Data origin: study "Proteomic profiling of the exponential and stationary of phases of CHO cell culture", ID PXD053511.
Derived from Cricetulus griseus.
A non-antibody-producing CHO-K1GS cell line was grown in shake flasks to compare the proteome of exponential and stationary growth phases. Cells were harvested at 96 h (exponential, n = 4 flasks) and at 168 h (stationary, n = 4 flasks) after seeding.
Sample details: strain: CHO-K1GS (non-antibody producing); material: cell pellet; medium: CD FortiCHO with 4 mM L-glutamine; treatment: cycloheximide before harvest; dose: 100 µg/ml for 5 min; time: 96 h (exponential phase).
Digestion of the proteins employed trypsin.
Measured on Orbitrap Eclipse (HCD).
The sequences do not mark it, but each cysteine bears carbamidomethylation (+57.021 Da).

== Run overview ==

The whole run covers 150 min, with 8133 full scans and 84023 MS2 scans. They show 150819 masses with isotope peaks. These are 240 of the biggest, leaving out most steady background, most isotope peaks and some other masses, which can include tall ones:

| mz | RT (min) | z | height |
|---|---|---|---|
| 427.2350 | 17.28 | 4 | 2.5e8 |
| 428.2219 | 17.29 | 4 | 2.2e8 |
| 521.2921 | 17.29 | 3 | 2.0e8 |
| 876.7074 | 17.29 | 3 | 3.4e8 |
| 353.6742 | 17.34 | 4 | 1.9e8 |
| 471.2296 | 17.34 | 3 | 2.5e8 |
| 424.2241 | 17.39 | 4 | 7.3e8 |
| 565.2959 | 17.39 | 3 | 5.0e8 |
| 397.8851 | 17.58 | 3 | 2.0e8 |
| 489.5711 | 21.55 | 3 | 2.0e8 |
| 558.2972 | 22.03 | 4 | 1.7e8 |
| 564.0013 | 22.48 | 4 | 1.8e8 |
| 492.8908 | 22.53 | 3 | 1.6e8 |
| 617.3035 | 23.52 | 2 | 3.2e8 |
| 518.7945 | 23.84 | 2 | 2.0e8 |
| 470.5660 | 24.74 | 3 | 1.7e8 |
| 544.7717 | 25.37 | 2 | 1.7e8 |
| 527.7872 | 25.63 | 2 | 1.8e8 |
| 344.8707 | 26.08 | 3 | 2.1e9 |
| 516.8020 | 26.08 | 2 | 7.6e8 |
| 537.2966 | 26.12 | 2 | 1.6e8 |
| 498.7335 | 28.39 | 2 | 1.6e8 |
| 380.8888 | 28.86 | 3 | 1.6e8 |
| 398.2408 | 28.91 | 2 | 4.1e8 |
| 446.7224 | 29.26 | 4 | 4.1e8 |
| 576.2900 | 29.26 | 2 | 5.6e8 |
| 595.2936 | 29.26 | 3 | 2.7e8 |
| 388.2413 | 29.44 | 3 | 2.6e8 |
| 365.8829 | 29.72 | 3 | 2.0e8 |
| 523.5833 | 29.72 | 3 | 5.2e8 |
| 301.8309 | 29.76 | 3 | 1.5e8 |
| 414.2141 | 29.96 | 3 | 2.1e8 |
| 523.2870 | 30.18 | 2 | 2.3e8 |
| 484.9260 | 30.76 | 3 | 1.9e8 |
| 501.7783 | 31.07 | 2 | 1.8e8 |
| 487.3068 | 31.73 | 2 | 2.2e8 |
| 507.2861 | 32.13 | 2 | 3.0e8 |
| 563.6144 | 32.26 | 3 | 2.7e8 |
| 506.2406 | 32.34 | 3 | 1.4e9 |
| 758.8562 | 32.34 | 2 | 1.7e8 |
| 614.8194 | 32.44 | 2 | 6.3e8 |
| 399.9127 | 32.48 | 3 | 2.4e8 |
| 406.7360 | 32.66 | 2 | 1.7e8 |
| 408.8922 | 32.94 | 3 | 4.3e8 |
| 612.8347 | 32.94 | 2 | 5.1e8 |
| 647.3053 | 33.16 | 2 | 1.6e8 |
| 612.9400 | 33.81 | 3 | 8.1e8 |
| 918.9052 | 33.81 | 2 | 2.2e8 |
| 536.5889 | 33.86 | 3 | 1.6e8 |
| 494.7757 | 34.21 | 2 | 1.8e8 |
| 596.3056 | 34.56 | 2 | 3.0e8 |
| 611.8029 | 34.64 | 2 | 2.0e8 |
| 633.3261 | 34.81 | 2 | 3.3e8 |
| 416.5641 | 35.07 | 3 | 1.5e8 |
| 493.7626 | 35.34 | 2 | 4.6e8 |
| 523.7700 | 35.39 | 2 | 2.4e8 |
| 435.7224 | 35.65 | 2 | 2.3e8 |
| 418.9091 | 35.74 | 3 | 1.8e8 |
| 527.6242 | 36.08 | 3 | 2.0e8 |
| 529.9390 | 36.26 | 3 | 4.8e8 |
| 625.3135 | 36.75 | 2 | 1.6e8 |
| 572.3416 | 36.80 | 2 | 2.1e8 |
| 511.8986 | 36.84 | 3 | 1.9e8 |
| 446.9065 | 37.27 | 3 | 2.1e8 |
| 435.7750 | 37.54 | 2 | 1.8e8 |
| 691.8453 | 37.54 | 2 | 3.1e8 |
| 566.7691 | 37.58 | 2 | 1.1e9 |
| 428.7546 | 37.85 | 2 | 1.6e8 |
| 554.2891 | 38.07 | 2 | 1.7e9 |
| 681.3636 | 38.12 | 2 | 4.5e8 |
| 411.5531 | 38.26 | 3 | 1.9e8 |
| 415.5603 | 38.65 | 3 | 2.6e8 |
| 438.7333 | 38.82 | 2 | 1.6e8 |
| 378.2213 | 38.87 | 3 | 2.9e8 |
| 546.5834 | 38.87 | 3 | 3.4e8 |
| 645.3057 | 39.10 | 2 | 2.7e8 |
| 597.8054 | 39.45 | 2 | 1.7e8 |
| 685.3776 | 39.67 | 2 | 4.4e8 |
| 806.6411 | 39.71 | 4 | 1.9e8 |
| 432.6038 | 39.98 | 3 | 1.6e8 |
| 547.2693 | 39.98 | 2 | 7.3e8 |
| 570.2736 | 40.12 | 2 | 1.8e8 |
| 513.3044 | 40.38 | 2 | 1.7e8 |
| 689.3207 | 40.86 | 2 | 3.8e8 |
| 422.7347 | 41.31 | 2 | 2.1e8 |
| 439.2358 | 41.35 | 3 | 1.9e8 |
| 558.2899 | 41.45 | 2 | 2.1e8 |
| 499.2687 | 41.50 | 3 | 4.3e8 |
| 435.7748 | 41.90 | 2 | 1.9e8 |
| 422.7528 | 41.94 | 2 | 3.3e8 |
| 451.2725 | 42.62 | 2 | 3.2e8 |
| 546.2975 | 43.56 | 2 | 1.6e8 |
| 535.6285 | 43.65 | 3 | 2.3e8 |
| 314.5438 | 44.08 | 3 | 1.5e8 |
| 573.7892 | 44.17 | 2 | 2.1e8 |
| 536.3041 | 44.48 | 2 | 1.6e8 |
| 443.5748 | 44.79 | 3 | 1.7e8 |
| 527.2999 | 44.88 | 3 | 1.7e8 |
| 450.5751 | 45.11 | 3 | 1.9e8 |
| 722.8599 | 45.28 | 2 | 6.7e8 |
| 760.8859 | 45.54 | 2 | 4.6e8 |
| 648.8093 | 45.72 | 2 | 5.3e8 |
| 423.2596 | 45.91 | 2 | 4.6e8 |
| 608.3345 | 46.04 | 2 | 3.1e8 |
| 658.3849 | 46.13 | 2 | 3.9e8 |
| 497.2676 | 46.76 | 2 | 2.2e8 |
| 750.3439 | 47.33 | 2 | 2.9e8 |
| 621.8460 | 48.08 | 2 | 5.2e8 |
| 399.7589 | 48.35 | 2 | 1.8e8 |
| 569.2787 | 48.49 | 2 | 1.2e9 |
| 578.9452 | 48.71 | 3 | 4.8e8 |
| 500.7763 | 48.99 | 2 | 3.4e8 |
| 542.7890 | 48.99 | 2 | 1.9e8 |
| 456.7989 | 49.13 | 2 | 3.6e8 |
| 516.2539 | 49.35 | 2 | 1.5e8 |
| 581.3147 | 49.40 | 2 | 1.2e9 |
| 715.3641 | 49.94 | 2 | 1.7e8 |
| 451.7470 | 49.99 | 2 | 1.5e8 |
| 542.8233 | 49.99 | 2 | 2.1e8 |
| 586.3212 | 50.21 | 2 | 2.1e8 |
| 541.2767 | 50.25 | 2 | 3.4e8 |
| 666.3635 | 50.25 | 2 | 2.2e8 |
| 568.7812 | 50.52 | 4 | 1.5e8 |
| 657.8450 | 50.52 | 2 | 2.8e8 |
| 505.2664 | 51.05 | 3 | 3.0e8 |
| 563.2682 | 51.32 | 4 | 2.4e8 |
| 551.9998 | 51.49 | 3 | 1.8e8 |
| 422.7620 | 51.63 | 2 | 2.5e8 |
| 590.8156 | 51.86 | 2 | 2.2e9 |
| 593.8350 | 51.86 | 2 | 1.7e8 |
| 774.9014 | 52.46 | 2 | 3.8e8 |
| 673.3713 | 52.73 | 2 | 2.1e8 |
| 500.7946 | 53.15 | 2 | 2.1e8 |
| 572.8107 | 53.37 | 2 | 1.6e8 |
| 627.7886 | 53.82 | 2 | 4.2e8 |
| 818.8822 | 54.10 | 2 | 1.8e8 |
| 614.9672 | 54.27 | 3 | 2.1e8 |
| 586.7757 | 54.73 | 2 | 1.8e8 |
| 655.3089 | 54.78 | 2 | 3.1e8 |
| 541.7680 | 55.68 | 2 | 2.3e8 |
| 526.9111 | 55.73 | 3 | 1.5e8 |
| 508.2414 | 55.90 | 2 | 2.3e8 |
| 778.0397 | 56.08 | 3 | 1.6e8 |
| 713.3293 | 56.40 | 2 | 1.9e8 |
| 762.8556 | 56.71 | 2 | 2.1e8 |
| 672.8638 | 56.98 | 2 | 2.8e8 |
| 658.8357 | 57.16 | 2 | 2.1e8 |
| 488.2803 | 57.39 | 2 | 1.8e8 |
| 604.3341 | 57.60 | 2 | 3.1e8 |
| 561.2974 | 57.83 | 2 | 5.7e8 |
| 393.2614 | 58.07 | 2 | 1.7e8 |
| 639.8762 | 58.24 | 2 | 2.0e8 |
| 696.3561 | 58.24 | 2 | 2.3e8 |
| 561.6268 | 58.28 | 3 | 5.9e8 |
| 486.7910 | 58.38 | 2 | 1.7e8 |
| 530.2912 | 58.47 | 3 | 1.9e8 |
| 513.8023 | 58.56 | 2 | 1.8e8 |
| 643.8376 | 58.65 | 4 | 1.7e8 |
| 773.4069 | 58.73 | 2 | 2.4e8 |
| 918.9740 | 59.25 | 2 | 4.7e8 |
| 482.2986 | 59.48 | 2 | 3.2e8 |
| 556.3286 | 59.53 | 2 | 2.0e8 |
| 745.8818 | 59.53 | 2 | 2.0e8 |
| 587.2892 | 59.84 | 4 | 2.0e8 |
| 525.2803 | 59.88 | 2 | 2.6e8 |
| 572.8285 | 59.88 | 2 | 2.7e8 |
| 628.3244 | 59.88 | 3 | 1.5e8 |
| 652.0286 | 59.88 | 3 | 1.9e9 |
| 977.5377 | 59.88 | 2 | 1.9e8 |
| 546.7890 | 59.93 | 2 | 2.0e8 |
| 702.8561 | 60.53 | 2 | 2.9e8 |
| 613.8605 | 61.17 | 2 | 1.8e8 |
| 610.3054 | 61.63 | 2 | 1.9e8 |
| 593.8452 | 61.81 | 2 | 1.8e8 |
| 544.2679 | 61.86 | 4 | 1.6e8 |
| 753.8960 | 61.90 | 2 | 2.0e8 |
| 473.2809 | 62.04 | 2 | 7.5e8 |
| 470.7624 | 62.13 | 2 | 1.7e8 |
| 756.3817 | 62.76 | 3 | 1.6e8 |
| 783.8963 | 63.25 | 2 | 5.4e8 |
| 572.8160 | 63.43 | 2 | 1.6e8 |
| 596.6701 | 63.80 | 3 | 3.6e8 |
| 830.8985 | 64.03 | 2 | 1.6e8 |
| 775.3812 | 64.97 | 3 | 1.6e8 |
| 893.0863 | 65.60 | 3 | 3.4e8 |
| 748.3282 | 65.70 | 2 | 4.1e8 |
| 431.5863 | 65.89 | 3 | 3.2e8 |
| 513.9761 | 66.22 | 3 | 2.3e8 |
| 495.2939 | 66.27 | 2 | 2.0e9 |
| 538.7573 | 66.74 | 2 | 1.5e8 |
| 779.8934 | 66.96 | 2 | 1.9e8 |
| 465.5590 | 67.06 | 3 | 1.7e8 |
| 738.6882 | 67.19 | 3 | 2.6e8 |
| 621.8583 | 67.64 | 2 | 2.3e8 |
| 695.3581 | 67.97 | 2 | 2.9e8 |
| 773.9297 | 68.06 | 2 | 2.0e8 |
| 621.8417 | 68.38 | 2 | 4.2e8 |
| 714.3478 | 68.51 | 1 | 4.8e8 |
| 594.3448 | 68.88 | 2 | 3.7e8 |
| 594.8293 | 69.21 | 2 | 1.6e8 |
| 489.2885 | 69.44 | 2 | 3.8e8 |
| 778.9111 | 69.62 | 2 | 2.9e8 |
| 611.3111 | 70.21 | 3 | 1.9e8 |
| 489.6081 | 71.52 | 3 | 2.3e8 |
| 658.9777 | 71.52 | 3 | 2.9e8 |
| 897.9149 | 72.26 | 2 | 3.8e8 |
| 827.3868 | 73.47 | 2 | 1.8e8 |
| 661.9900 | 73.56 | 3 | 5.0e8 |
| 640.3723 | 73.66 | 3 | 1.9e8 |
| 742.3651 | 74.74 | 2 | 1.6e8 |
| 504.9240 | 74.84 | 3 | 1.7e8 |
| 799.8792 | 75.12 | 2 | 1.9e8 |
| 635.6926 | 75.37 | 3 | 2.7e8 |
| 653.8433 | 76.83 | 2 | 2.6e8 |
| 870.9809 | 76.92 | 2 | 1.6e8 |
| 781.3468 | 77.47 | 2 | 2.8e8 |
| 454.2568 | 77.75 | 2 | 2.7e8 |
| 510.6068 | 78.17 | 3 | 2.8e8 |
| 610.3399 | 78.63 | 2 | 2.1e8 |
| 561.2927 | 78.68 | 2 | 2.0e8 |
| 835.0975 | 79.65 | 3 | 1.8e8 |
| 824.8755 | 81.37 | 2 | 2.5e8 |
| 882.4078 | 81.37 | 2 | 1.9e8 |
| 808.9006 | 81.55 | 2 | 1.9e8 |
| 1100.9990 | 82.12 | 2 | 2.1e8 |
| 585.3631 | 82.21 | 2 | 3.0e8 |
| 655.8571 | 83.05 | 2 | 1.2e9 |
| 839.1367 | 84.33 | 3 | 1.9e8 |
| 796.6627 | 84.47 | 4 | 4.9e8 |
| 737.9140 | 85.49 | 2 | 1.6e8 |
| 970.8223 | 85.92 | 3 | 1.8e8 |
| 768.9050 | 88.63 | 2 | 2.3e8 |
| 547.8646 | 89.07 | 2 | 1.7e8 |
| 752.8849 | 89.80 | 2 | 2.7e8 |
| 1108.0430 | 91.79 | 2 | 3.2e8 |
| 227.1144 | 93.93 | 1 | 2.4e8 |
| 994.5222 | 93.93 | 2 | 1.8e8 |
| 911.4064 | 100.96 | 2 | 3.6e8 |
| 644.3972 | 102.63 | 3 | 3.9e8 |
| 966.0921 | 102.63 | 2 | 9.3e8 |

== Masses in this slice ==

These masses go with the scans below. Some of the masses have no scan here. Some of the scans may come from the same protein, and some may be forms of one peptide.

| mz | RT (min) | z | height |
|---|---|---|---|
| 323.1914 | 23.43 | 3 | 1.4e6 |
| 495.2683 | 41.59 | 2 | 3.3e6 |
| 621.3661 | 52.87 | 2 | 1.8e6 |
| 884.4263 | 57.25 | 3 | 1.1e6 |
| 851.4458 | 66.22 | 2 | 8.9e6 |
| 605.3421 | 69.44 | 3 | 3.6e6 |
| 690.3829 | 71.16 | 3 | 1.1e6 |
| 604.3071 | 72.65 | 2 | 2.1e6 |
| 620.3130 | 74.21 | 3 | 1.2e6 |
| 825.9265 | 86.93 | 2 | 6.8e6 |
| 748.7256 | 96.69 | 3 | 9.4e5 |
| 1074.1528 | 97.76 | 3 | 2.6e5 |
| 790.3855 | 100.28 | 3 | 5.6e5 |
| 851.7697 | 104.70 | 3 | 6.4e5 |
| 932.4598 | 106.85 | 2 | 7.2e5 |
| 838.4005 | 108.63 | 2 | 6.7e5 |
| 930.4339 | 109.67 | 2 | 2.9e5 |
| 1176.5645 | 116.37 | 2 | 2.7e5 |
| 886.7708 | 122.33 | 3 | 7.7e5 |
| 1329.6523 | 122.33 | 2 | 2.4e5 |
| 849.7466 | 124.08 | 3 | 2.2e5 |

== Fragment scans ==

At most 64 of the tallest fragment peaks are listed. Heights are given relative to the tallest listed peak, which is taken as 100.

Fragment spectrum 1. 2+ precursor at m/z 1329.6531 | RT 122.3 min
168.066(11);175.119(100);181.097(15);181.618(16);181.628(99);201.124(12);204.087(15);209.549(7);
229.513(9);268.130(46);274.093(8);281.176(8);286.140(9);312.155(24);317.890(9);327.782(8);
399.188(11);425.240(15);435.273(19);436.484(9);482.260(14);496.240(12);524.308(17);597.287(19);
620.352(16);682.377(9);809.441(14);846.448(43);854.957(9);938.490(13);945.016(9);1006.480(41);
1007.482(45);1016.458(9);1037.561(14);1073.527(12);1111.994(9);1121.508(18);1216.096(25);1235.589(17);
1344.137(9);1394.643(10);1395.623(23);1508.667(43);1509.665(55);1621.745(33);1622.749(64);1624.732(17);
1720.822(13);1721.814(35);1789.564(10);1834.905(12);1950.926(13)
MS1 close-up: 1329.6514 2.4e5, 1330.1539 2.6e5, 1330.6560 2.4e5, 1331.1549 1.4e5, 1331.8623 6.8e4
Possible identities:
  DLPTSPVDLVINCLDCPENAFLR, probability 0.90
Ion assignments:
m/z 175.119: y1
m/z 435.273: y3
m/z 620.352: y5
m/z 846.448: y7
m/z 1006.480: y8
m/z 1121.508: y9
m/z 1508.667: y12
m/z 1621.745: y13
m/z 1720.822: y14
m/z 938.490: b9
m/z 1037.561: b10
m/z 496.240: b5-H2O
m/z 201.124: a2
m/z 268.130: internal PTS-H2O
m/z 286.140: internal PTS
m/z 312.155: internal PVD
m/z 399.188: internal SPVD
m/z 425.240: internal PVDL
m/z 482.260: internal PTSPV
m/z 524.308: internal PVDLV
m/z 597.287: internal PTSPVD
m/z 1007.482: y8 iso1
m/z 1509.665: y12 iso1
m/z 1622.749: y13 iso1

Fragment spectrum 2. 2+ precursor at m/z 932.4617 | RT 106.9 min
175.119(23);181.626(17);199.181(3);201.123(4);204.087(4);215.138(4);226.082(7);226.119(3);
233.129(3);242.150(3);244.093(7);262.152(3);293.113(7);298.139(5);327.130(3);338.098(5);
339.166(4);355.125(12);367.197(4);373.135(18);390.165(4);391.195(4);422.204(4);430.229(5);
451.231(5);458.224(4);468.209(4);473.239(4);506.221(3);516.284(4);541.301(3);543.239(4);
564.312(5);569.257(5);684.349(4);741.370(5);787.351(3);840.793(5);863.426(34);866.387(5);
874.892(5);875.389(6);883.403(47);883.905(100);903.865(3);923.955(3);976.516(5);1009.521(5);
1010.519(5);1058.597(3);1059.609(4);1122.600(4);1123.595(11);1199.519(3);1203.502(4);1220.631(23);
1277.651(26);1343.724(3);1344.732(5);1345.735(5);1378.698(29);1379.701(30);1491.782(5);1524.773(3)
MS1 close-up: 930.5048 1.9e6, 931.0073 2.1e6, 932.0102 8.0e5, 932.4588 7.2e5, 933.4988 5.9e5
Possible identities:
  ENEITGPFLPFLDESR, probability 0.99
Ion assignments:
m/z 175.119: y1
m/z 262.152: y2
m/z 391.195: y3
m/z 506.221: y4
m/z 863.426: y7
m/z 976.516: y8
m/z 1220.631: y10
m/z 1277.651: y11
m/z 1378.698: y12
m/z 1491.782: y13
m/z 244.093: b2
m/z 373.135: b3
m/z 226.082: b2-H2O
m/z 355.125: b3-H2O
m/z 468.209: b4-H2O
m/z 569.257: b5-H2O
m/z 923.955: precursor-NH3²⁺
m/z 458.224: internal NEIT
m/z 473.239: internal PFLD
m/z 1379.701: y12 iso1

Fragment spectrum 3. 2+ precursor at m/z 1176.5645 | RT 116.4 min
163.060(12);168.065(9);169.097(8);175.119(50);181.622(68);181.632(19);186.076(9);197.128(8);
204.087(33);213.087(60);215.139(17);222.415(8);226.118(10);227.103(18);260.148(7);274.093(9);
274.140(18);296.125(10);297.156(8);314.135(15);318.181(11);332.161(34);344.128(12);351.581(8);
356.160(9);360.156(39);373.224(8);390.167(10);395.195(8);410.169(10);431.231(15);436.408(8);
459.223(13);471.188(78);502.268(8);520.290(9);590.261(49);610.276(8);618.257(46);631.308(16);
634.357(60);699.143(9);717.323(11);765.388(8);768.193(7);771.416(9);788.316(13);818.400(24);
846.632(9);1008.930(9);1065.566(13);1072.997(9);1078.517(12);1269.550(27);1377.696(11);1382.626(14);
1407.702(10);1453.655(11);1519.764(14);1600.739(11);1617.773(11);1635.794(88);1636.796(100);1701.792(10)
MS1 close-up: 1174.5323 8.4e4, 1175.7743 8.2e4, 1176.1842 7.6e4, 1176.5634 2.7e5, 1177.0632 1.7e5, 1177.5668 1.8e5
Possible identities:
  [Gln->pyro-Glu]-QFPDFVPMDIDTDTIPFKDK, probability 0.90
Ion assignments:
m/z 634.357: y5
m/z 1407.702: y12
m/z 1635.794: y14
m/z 818.400: y14²⁺
m/z 356.160: b3
m/z 471.188: b4
m/z 618.257: b5
m/z 717.323: b6
m/z 1617.773: y14-H2O
m/z 590.261: a5
m/z 344.128: internal PMD
m/z 360.156: internal FPD
m/z 373.224: internal PFK
m/z 459.223: internal PDFV
m/z 1636.796: y14 iso1

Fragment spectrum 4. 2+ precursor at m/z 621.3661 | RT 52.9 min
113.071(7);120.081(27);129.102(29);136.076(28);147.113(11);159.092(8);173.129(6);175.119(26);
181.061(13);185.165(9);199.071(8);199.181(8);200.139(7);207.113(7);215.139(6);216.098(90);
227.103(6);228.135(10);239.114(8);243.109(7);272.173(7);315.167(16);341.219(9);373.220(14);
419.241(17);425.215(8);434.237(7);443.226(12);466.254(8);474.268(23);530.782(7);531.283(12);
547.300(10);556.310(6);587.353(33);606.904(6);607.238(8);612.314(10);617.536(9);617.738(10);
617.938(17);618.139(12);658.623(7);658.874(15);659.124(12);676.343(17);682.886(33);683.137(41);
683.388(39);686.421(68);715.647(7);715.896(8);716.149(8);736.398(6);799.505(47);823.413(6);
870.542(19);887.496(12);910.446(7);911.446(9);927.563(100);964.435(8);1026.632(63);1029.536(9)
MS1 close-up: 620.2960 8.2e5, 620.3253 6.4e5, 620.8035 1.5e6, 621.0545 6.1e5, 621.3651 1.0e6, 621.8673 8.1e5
Possible identities:
  SQVGAIVITPTR, probability 0.99
Ion assignments:
m/z 175.119: y1
m/z 373.220: y3
m/z 474.268: y4
m/z 587.353: y5
m/z 686.421: y6
m/z 799.505: y7
m/z 870.542: y8
m/z 927.563: y9
m/z 1026.632: y10
m/z 216.098: b2
m/z 315.167: b3
m/z 443.226: b5
m/z 556.310: b6
m/z 199.071: b2-NH3
m/z 425.215: b5-H2O
m/z 200.139: internal QV-CO
m/z 215.139: internal IT
m/z 228.135: internal QV
m/z 341.219: internal VGAI

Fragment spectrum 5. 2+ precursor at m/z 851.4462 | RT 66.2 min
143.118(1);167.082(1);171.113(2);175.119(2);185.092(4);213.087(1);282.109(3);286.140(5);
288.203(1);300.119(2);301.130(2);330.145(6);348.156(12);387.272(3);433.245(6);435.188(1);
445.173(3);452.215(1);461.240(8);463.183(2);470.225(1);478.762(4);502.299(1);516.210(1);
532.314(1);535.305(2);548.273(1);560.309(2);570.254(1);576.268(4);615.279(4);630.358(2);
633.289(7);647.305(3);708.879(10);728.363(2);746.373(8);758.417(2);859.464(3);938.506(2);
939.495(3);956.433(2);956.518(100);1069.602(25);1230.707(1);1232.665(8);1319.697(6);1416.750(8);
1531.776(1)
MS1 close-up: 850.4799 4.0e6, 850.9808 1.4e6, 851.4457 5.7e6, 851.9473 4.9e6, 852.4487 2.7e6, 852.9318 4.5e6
Possible identities:
  VADPSYLPTQQDVLR, probability 0.99
Ion assignments:
m/z 175.119: y1
m/z 288.203: y2
m/z 387.272: y3
m/z 502.299: y4
m/z 630.358: y5
m/z 758.417: y6
m/z 859.464: y7
m/z 956.518: y8
m/z 478.762: y8²⁺
m/z 1069.602: y9
m/z 535.305: y9²⁺
m/z 1232.665: y10
m/z 1319.697: y11
m/z 1416.750: y12
m/z 708.879: y12²⁺
m/z 1531.776: y13
m/z 171.113: b2
m/z 286.140: b3
m/z 470.225: b5
m/z 633.289: b6
m/z 746.373: b7
m/z 938.506: y8-H2O
m/z 939.495: y8-NH3
m/z 452.215: b5-H2O
m/z 615.279: b6-H2O
m/z 728.363: b7-H2O
m/z 143.118: a2
m/z 167.082: internal PS-H2O
m/z 185.092: internal PS
m/z 213.087: internal DP
m/z 282.109: internal DPS-H2O
m/z 300.119: internal DPS
m/z 330.145: internal PSY-H2O
m/z 348.156: internal PSY
m/z 461.240: internal PSYL
m/z 463.183: internal DPSY
m/z 570.254: internal PTQQD

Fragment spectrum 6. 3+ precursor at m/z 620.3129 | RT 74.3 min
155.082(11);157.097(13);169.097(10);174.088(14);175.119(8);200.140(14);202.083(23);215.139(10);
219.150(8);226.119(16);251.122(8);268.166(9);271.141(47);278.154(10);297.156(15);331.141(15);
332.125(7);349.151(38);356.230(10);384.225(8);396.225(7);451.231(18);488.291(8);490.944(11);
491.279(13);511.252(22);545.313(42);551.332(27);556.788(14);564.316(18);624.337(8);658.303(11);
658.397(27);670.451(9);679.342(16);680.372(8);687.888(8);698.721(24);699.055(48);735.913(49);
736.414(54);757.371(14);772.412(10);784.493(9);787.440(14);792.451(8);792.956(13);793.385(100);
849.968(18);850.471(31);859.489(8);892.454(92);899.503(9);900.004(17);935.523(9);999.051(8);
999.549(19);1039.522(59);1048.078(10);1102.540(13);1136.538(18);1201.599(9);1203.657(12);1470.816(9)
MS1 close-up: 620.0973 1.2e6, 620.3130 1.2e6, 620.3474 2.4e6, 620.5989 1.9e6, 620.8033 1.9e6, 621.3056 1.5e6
Possible identities:
  MFEHLVNSNELGPIMK, probability 0.90
Ion assignments:
m/z 278.154: y2
m/z 488.291: y4
m/z 545.313: y5
m/z 658.397: y6
m/z 787.440: y7
m/z 658.303: b5
m/z 757.371: b6
m/z 251.122: a2

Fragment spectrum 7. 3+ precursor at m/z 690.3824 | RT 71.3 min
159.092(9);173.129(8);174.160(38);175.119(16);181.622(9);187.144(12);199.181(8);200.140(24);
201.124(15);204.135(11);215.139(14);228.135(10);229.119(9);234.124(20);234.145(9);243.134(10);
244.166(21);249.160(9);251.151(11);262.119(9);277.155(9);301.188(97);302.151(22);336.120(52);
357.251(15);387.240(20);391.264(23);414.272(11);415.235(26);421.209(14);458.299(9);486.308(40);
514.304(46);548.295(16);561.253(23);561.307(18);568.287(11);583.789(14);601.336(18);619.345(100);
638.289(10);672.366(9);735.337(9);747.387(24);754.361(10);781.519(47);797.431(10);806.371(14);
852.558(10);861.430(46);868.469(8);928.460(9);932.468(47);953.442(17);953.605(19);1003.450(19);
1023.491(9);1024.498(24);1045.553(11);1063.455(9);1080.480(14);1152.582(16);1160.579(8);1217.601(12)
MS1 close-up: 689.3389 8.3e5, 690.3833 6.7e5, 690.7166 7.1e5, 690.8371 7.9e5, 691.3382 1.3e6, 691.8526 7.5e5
Possible identities:
  NFTKPQDGDITAPLITPLK, probability 0.90
Ion assignments:
m/z 357.251: y3
m/z 458.299: y4
m/z 781.519: y7
m/z 391.264: y7²⁺
m/z 852.558: y8
m/z 953.605: y9
m/z 262.119: b2
m/z 1003.450: b9
m/z 234.124: a2
Another precursor seems to contribute: YGDLANWM[Oxidation]IPGK, charge 2, m/z 690.84; its peaks: y2 204.135, y3 301.188, b3 336.120, y4 414.272, y5 561.307, y6 747.387, y7 861.430, y8 932.468, y9 1045.553, b9 1080.480, y10 1160.579, y11 1217.601

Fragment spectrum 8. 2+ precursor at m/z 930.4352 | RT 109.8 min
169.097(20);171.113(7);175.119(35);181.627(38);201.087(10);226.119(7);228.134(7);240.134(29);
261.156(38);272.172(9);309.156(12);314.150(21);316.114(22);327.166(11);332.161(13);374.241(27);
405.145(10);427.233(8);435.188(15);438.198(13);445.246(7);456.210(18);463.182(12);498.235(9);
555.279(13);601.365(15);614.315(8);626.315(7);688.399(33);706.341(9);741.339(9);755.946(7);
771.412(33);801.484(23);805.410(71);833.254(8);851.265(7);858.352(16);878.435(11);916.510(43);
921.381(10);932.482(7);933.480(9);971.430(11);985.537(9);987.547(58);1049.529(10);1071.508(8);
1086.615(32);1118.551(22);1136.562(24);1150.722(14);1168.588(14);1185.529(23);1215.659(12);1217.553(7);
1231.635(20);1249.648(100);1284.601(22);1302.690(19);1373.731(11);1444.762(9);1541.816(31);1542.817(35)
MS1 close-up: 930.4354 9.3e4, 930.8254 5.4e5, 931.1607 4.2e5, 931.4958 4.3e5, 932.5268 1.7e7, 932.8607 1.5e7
Possible identities:
  AEDFIVDVINMDYGMK, probability 0.90
Ion assignments:
m/z 498.235: y4
m/z 858.352: y7
m/z 971.430: y8
m/z 1185.529: y10
m/z 1284.601: y11
m/z 201.087: b2
m/z 316.114: b3
m/z 463.182: b4
m/z 435.188: a4
Another precursor seems to contribute: KYAIDDVPFSIPAASEVADLSNIINK, charge 3, m/z 930.83; its peaks: y2 261.156, y3 374.241, y5 601.365, y6 688.399, b6 706.341, y7 801.484, b7 805.410, y8 916.510, y9 987.547, b9 1049.529, y10 1086.615, b10 1136.562, y11 1215.659, b11 1249.648, y12 1302.690, y13 1373.731, y14 1444.762, y15 1541.816

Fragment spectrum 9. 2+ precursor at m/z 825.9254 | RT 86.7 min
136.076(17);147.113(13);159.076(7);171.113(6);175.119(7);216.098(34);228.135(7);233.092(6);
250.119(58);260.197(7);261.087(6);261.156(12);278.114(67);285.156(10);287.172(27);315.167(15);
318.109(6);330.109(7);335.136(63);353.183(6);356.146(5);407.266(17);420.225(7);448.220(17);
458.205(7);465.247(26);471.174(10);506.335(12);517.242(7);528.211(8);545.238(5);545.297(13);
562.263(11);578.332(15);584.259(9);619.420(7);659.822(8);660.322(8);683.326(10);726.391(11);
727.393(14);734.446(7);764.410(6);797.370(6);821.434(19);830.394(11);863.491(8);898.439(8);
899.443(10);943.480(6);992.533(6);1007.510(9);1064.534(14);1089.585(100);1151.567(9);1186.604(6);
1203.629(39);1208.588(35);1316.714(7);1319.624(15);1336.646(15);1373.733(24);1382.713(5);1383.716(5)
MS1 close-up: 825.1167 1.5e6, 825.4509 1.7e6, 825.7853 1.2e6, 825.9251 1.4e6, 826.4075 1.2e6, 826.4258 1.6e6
Possible identities:
  NYGLNPEEDIVFIK, probability 0.99
Ion assignments:
m/z 147.113: y1
m/z 260.197: y2
m/z 407.266: y3
m/z 506.335: y4
m/z 619.420: y5
m/z 734.446: y6
m/z 863.491: y7
m/z 992.533: y8
m/z 1089.585: y9
m/z 545.297: y9²⁺
m/z 1203.629: y10
m/z 1316.714: y11
m/z 1373.733: y12
m/z 278.114: b2
m/z 335.136: b3
m/z 448.220: b4
m/z 562.263: b5
m/z 1186.604: y10-NH3
m/z 261.087: b2-NH3
m/z 318.109: b3-NH3
m/z 545.238: b5-NH3
m/z 250.119: a2
m/z 420.225: a4
m/z 171.113: internal GL
m/z 228.135: internal LN
m/z 285.156: internal GLN
m/z 356.146: internal PEE
m/z 471.174: internal PEED
m/z 584.259: internal PEEDI
m/z 683.326: internal PEEDIV
m/z 136.076: immonium Y

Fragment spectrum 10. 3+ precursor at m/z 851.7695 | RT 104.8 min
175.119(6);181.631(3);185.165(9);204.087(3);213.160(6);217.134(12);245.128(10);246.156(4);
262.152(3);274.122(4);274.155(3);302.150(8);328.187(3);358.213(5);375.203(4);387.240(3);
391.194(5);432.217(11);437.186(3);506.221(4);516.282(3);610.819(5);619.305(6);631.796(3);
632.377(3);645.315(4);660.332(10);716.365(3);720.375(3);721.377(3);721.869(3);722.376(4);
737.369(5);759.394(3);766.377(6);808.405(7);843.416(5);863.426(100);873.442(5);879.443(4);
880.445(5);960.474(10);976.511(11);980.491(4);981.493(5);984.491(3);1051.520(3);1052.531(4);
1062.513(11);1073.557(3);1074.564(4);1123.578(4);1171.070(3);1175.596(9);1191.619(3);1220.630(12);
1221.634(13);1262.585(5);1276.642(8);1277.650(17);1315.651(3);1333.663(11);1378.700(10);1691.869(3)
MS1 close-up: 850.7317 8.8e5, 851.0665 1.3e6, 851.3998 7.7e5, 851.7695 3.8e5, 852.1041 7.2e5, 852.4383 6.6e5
Relative to scan 2, the neutral mass is about 689.38 Da heavier. Shared peaks include that scan's y2, y3, y4, y7, y8, y10, y11 and y12. Shifted by that mass: that scan's b3 to 1062.513 (b9 here).
Possible identities:
  VLDSFKENEITGPFLPFLDESR, probability 0.99
Ion assignments:
m/z 175.119: y1
m/z 262.152: y2
m/z 391.194: y3
m/z 506.221: y4
m/z 619.305: y5
m/z 766.377: y6
m/z 863.426: y7
m/z 432.217: y7²⁺
m/z 976.511: y8
m/z 1123.578: y9
m/z 1220.630: y10
m/z 610.819: y10²⁺
m/z 1277.650: y11
m/z 1378.700: y12
m/z 1171.070: y20²⁺
m/z 213.160: b2
m/z 328.187: b3
m/z 1062.513: b9
m/z 1175.596: b10
m/z 1276.642: b11
m/z 1333.663: b12
m/z 1315.651: b12-H2O
m/z 185.165: a2
m/z 217.134: internal PF-CO
m/z 245.128: internal PF
m/z 302.150: internal GPF
m/z 358.213: internal PFL
m/z 1221.634: y10 iso1
Another precursor seems to contribute: LCYVALDFEQEMATAASSSSLEK, charge 3, m/z 850.73; its peaks: b2 274.122, b3 437.186, b6 720.375, y7 737.369, y8 808.405, y9 879.443, y10 980.491

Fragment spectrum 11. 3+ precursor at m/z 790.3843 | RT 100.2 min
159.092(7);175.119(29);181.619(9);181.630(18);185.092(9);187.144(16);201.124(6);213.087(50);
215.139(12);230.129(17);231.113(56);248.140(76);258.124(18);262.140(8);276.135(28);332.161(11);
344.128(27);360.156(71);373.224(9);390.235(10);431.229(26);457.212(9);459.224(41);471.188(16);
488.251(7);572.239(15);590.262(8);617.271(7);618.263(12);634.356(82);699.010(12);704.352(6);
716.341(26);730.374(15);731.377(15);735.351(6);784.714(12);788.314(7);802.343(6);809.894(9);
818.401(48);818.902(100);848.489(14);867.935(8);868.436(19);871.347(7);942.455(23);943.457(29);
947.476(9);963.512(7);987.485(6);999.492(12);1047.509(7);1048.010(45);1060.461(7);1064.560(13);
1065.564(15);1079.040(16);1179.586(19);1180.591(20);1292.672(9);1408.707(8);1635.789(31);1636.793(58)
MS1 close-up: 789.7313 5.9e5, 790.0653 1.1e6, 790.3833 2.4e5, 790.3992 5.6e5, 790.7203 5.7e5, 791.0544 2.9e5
Compared with scan 3, the neutral mass is about 17.02 Da heavier. The peaks in common include that scan's y5, y14 and y14²⁺.
Possible identities:
  QFPDFVPMDIDTDTIPFKDK, probability 0.99
Ion assignments:
m/z 262.140: y2
m/z 390.235: y3
m/z 634.356: y5
m/z 848.489: y7
m/z 963.512: y8
m/z 1064.560: y9
m/z 1179.586: y10
m/z 1292.672: y11
m/z 704.352: y12²⁺
m/z 1635.789: y14
m/z 818.401: y14²⁺
m/z 867.935: y15²⁺
m/z 1047.509: y18²⁺
m/z 276.135: b2
m/z 809.894: y14-NH3²⁺
m/z 258.124: b2-H2O
m/z 471.188: b4-NH3
m/z 617.271: b5-H2O
m/z 716.341: b6-H2O
m/z 248.140: a2
m/z 784.714: precursor-NH3³⁺
m/z 344.128: internal PMD
m/z 360.156: internal FPD
m/z 373.224: internal PFK
m/z 457.212: internal PMDI
m/z 459.224: internal PDFV
m/z 488.251: internal PFKD
m/z 572.239: internal PMDID
m/z 1065.564: y9 iso1
m/z 1180.591: y10 iso1
m/z 1636.793: y14 iso1

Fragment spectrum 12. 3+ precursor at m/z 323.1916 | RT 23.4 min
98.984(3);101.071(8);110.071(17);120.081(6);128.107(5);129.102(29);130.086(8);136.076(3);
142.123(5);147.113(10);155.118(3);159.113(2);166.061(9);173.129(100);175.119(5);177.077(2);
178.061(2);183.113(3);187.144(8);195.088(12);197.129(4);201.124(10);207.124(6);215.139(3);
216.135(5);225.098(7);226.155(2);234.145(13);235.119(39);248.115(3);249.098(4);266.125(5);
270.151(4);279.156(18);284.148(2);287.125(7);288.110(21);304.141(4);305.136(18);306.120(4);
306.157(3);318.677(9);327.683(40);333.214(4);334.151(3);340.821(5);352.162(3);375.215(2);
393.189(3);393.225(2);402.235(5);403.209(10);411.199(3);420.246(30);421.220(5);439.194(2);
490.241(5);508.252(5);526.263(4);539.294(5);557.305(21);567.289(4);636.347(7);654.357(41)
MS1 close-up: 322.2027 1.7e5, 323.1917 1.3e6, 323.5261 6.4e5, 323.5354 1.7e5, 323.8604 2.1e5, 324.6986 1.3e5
Possible identities:
  ITVPHSVSK, probability 0.99
Ion assignments:
m/z 147.113: y1
m/z 234.145: y2
m/z 333.214: y3
m/z 420.246: y4
m/z 557.305: y5
m/z 279.156: y5²⁺
m/z 654.357: y6
m/z 327.683: y6²⁺
m/z 215.139: b2
m/z 129.102: y1-H2O
m/z 130.086: y1-NH3
m/z 216.135: y2-H2O
m/z 402.235: y4-H2O
m/z 539.294: y5-H2O
m/z 270.151: y5-H2O²⁺
m/z 636.347: y6-H2O
m/z 318.677: y6-H2O²⁺
m/z 197.129: b2-H2O
m/z 187.144: a2
m/z 411.199: internal HSVS
m/z 421.220: internal VPHS
m/z 508.252: internal PHSVS
m/z 110.071: immonium H

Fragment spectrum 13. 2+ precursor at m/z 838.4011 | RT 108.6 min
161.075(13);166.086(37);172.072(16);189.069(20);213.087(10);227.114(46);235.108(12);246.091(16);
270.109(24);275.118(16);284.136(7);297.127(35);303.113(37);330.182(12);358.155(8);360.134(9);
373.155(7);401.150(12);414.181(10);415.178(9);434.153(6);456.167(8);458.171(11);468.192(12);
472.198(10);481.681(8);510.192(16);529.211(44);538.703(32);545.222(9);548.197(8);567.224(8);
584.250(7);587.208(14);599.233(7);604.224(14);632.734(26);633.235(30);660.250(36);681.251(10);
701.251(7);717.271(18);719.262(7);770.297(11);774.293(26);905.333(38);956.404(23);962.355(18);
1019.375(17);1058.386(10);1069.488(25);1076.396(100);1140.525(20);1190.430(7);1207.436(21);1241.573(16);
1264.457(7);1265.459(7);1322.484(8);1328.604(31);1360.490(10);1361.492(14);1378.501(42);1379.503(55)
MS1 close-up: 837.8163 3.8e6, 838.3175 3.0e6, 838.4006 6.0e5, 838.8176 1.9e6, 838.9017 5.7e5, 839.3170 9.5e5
Possible identities:
  FSISTAIDDMEAFTK, probability 0.90
Ion assignments:
m/z 956.404: y8
m/z 1069.488: y9
m/z 1140.525: y10
m/z 1241.573: y11
m/z 1328.604: y12
m/z 235.108: b2
m/z 330.182: b3-H2O
Another precursor seems to contribute: DPGMGAMGGMGGGMGGGMF, charge 2, m/z 837.82; its peaks: y1 166.086, b2 213.087, b3 270.109, y2 297.127, b4 401.150, b5 458.171, y5 468.192, b6 529.211, y6 599.233, b7 660.250, b8 717.271, y9 770.297, b9 774.293, b10 905.333, b11 962.355, b12 1019.375, b13 1076.396, b14 1207.436, b15 1264.457, b17 1378.501

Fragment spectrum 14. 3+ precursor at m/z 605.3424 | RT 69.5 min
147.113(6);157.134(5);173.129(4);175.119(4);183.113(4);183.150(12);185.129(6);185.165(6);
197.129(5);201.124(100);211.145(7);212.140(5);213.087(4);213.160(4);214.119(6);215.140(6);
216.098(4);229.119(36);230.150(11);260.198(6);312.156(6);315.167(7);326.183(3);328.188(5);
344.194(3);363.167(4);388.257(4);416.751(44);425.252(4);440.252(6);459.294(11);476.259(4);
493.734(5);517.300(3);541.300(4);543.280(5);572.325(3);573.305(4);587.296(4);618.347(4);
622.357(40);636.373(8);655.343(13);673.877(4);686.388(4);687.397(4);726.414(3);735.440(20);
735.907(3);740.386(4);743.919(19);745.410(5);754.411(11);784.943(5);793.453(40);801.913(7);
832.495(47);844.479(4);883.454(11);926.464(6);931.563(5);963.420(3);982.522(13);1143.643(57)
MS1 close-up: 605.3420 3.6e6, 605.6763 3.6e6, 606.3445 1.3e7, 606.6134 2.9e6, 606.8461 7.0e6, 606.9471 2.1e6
Possible identities:
  DIVNTKPDVPLYAQLK, probability 0.99
Ion assignments:
m/z 147.113: y1
m/z 260.198: y2
m/z 388.257: y3
m/z 459.294: y4
m/z 230.150: y4²⁺
m/z 622.357: y5
m/z 735.440: y6
m/z 832.495: y7
m/z 416.751: y7²⁺
m/z 931.563: y8
m/z 1143.643: y10
m/z 572.325: y10²⁺
m/z 636.373: y11²⁺
m/z 743.919: y13²⁺
m/z 793.453: y14²⁺
m/z 229.119: b2
m/z 328.188: b3
m/z 543.280: b5
m/z 883.454: b8
m/z 982.522: b9
m/z 784.943: y14-NH3²⁺
m/z 201.124: a2
m/z 183.150: internal PL-CO
m/z 185.165: internal IV-CO
m/z 197.129: internal VP
m/z 211.145: internal PL
m/z 213.087: internal PD
m/z 213.160: internal IV
m/z 214.119: internal VN
m/z 216.098: internal NT
m/z 312.156: internal PDV
m/z 315.167: internal VNT
m/z 326.183: internal NTK-H2O
m/z 344.194: internal NTK
m/z 363.167: internal YAQ
m/z 440.252: internal KPDV
m/z 573.305: internal PLYAQ
m/z 686.388: internal PLYAQL

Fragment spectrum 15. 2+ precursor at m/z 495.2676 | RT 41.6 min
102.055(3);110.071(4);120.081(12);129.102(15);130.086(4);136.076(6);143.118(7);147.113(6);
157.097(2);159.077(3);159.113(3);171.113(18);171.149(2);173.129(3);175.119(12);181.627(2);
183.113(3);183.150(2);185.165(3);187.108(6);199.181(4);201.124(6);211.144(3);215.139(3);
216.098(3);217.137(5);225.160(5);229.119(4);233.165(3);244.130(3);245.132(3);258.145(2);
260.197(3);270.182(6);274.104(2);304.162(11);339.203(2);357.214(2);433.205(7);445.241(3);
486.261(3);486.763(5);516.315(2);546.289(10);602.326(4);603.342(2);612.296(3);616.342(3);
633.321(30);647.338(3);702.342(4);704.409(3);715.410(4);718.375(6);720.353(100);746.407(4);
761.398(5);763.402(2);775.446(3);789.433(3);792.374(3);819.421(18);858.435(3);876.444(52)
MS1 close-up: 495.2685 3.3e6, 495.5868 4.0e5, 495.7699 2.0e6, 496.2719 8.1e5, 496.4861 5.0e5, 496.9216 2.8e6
Possible identities:
  LGVSSLEER, probability 0.99
Ion assignments:
m/z 175.119: y1
m/z 304.162: y2
m/z 433.205: y3
m/z 546.289: y4
m/z 633.321: y5
m/z 720.353: y6
m/z 819.421: y7
m/z 876.444: y8
m/z 171.113: b2
m/z 270.182: b3
m/z 357.214: b4
m/z 702.342: y6-H2O
m/z 858.435: y8-H2O
m/z 339.203: b4-H2O
m/z 143.118: a2
m/z 486.261: precursor-H2O²⁺
m/z 129.102: internal GV-CO
m/z 157.097: internal GV
m/z 159.113: internal VS-CO
m/z 173.129: internal SL-CO
m/z 183.113: internal SL-H2O
m/z 187.108: internal VS
m/z 201.124: internal SL
m/z 244.130: internal GVS
m/z 102.055: immonium E

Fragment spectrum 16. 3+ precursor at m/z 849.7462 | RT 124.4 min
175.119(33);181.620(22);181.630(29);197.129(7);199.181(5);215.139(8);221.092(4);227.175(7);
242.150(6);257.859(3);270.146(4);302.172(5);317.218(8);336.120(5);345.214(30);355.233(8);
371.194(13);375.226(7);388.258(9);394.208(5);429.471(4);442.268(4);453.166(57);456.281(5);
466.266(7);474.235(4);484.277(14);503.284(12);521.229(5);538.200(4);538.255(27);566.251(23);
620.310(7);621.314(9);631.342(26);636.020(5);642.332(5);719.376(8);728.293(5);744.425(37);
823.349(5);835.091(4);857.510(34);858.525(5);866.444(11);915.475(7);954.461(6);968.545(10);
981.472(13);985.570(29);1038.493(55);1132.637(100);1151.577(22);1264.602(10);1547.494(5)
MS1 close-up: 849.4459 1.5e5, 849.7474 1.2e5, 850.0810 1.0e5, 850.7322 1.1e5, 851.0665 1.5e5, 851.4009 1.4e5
Possible identities: none found

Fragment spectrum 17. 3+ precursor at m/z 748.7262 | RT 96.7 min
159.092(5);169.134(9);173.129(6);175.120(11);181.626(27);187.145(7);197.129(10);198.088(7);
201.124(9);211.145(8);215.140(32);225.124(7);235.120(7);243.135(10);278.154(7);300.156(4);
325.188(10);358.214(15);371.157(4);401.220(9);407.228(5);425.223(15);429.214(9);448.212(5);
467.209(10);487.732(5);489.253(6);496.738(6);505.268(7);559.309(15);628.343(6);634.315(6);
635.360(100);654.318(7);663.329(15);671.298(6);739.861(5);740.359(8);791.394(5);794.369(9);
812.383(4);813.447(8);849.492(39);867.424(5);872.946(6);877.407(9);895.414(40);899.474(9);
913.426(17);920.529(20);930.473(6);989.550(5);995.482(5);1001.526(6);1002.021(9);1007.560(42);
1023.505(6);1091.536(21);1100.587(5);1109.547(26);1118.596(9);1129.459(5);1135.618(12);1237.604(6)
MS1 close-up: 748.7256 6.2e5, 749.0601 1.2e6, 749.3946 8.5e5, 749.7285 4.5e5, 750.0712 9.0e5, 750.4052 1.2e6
Possible identities:
  ELGFPHMTPVQSATIPLFMK, probability 0.99
Ion assignments:
m/z 278.154: y2
m/z 425.223: y3
m/z 635.360: y5
m/z 849.492: y7
m/z 920.529: y8
m/z 1007.560: y9
m/z 1135.618: y10
m/z 899.474: y16²⁺
m/z 1001.526: y18²⁺
m/z 243.135: b2
m/z 300.156: b3
m/z 812.383: b7
m/z 913.426: b8
m/z 1109.547: b10
m/z 1237.604: b11
m/z 989.550: y9-H2O
m/z 1118.596: y10-NH3
m/z 559.309: y10-H2O²⁺
m/z 225.124: b2-H2O
m/z 429.214: b4-H2O
m/z 663.329: b6-H2O
m/z 794.369: b7-H2O
m/z 895.414: b8-H2O
m/z 448.212: b8-H2O²⁺
m/z 496.738: b9-H2O²⁺
m/z 1091.536: b10-H2O
m/z 739.861: b14-H2O²⁺
m/z 740.359: b14-NH3²⁺
m/z 215.140: a2
m/z 169.134: internal PV-CO
m/z 197.129: internal PV
m/z 211.145: internal IP
m/z 235.120: internal PH
m/z 325.188: internal PVQ
m/z 358.214: internal PLF
m/z 467.209: internal PHMT
m/z 489.253: internal PLFM
m/z 1002.021: y18²⁺ iso1

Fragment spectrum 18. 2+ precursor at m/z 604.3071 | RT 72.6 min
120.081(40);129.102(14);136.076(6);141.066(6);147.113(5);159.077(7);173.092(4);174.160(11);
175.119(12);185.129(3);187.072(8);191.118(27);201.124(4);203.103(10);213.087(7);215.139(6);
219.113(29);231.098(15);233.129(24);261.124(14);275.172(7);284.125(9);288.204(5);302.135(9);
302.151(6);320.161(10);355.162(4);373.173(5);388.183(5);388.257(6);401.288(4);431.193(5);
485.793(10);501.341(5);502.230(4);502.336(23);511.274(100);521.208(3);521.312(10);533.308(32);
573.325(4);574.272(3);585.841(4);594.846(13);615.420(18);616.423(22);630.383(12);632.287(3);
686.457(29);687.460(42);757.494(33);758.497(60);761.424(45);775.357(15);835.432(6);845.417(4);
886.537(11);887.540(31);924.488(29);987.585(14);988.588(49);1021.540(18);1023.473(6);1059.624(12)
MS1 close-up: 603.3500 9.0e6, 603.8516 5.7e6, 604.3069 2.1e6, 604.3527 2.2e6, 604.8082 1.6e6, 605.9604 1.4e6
Possible identities:
  ADPYMEILGAK, probability 0.99
Ion assignments:
m/z 147.113: y1
m/z 275.172: y3
m/z 388.257: y4
m/z 501.341: y5
m/z 630.383: y6
m/z 761.424: y7
m/z 924.488: y8
m/z 1021.540: y9
m/z 511.274: y9²⁺
m/z 187.072: b2
m/z 284.125: b3
m/z 129.102: y1-H2O
m/z 201.124: y2-NH3
m/z 159.077: a2
m/z 521.208: internal PYME
m/z 136.076: immonium Y
Another precursor seems to contribute: FATEAAITILR, charge 2, m/z 603.35; its peaks: y1 175.119, b2 219.113, y2 288.204, b3 320.161, y3 401.288, y4 502.336, y5 615.420, y6 686.457, y7 757.494, y8 886.537, y9 987.585

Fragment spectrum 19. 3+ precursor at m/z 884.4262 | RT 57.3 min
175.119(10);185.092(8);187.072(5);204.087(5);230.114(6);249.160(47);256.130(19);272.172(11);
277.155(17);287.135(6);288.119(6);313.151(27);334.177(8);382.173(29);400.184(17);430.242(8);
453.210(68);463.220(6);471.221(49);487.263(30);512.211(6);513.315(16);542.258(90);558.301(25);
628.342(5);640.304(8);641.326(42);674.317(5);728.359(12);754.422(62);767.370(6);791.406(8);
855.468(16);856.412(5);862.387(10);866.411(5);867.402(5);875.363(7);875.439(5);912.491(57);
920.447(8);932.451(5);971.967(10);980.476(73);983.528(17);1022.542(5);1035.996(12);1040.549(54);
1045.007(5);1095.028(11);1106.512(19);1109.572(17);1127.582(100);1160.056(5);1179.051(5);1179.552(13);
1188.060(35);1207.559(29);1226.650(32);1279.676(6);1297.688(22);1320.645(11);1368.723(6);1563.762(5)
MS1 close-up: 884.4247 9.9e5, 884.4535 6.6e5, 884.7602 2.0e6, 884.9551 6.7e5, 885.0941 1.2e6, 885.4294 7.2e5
Possible identities:
  YLGETQPNGQDKITGEEYDQLPR, probability 0.99
Ion assignments:
m/z 175.119: y1
m/z 272.172: y2
m/z 513.315: y4
m/z 628.342: y5
m/z 791.406: y6
m/z 920.447: y7
m/z 1106.512: y9
m/z 1207.559: y10
m/z 1320.645: y11
m/z 1563.762: y13
m/z 980.476: y17²⁺
m/z 1095.028: y19²⁺
m/z 1188.060: y21²⁺
m/z 277.155: b2
m/z 334.177: b3
m/z 463.220: b4
m/z 866.411: b16²⁺
m/z 971.967: y17-NH3²⁺
m/z 1035.996: y18-NH3²⁺
m/z 1179.051: y21-H2O²⁺
m/z 1179.552: y21-NH3²⁺
m/z 674.317: b6-H2O
m/z 249.160: a2
m/z 288.119: internal GET
m/z 512.211: internal PNGQD
m/z 640.304: internal PNGQDK

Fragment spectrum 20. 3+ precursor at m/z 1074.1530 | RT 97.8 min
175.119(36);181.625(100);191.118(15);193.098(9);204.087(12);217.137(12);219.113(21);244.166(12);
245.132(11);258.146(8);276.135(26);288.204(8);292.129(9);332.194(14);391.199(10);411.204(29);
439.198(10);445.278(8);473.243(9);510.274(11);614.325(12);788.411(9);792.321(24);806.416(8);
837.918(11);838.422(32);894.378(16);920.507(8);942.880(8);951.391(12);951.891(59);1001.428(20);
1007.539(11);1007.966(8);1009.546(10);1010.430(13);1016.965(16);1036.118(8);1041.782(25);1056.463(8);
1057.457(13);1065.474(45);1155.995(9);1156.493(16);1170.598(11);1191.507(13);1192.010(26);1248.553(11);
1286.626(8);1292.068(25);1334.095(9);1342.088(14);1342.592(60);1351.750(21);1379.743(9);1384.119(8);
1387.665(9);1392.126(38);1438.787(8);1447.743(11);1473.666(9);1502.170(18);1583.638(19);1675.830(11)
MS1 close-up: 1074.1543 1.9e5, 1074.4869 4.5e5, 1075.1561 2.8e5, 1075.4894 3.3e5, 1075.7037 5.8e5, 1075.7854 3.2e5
Possible identities: no reliable match

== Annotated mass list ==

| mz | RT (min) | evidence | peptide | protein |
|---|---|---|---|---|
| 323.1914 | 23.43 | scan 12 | ITVPHSVSK | Edc3 |
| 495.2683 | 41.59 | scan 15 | LGVSSLEER | Deoxynucleoside triphosphate triphosphohydrolase SAMHD1 (A0A8C2M3H4) |
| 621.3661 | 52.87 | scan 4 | SQVGAIVITPTR | Ddx55 |
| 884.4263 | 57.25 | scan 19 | YLGETQPNGQDKITGEEYDQLPR | Deoxynucleoside triphosphate triphosphohydrolase SAMHD1 (A0A8C2M3H4) |
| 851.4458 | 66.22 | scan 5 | VADPSYLPTQQDVLR | GNAQ |
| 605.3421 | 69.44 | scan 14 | DIVNTKPDVPLYAQLK | Deoxynucleoside triphosphate triphosphohydrolase SAMHD1 (A0A8C2M3H4) |
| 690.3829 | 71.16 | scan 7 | NFTKPQDGDITAPLITPLK | Deoxynucleoside triphosphate triphosphohydrolase SAMHD1 (A0A8C2M3H4) |
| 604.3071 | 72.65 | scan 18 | ADPYMEILGAK | Deoxynucleoside triphosphate triphosphohydrolase SAMHD1 (A0A8C2M3H4) |
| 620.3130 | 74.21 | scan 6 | MFEHLVNSNELGPIMK | Deoxynucleoside triphosphate triphosphohydrolase SAMHD1 (A0A8C2M3H4) |
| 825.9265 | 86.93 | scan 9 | NYGLNPEEDIVFIK | Deoxynucleoside triphosphate triphosphohydrolase SAMHD1 (A0A8C2M3H4) |
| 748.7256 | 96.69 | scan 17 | ELGFPHMTPVQSATIPLFMK | Ddx55 |
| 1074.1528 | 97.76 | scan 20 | unknown | - |
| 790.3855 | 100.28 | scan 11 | QFPDFVPMDIDTDTIPFKDK | Ddx55 |
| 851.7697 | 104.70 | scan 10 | VLDSFKENEITGPFLPFLDESR | Deoxynucleoside triphosphate triphosphohydrolase SAMHD1 (A0A8C2M3H4) |
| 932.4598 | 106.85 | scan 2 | ENEITGPFLPFLDESR | Deoxynucleoside triphosphate triphosphohydrolase SAMHD1 (A0A8C2M3H4) |
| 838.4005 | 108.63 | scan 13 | FSISTAIDDMEAFTK | Deoxynucleoside triphosphate triphosphohydrolase SAMHD1 (A0A8C2M3H4) |
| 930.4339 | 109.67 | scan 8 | AEDFIVDVINMDYGMK | Deoxynucleoside triphosphate triphosphohydrolase SAMHD1 (A0A8C2M3H4) |
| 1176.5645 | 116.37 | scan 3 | [Gln->pyro-Glu]-QFPDFVPMDIDTDTIPFKDK | Ddx55 |
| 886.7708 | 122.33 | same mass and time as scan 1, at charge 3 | DLPTSPVDLVINCLDCPENAFLR | Edc3 |
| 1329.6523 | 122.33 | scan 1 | DLPTSPVDLVINCLDCPENAFLR | Edc3 |
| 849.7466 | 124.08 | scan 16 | unknown | - |

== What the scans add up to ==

- Scans 1 and 12: 2 peptides of Enhancer of mRNA-decapping protein 3 (Edc3, G3HEH3). These scans cover residues 261-269 and 398-420 of its 508 residues.
- Scans 2, 6, 7, 8, 9, 10, 13, 14, 15, 18 and 19: 11 peptides of Deoxynucleoside triphosphate triphosphohydrolase SAMHD1 (A0A8C2M3H4). These scans cover residues 100-121, 125-133, 276-305, 434-444, 448-462, 497-551 and 618-636 of its 657 residues.
- Scans 3, 4, 11 and 17: 3 peptides of ATP-dependent RNA helicase (Ddx55, G3HX41). These scans cover residues 26-45, 81-92 and 470-489 of its 600 residues.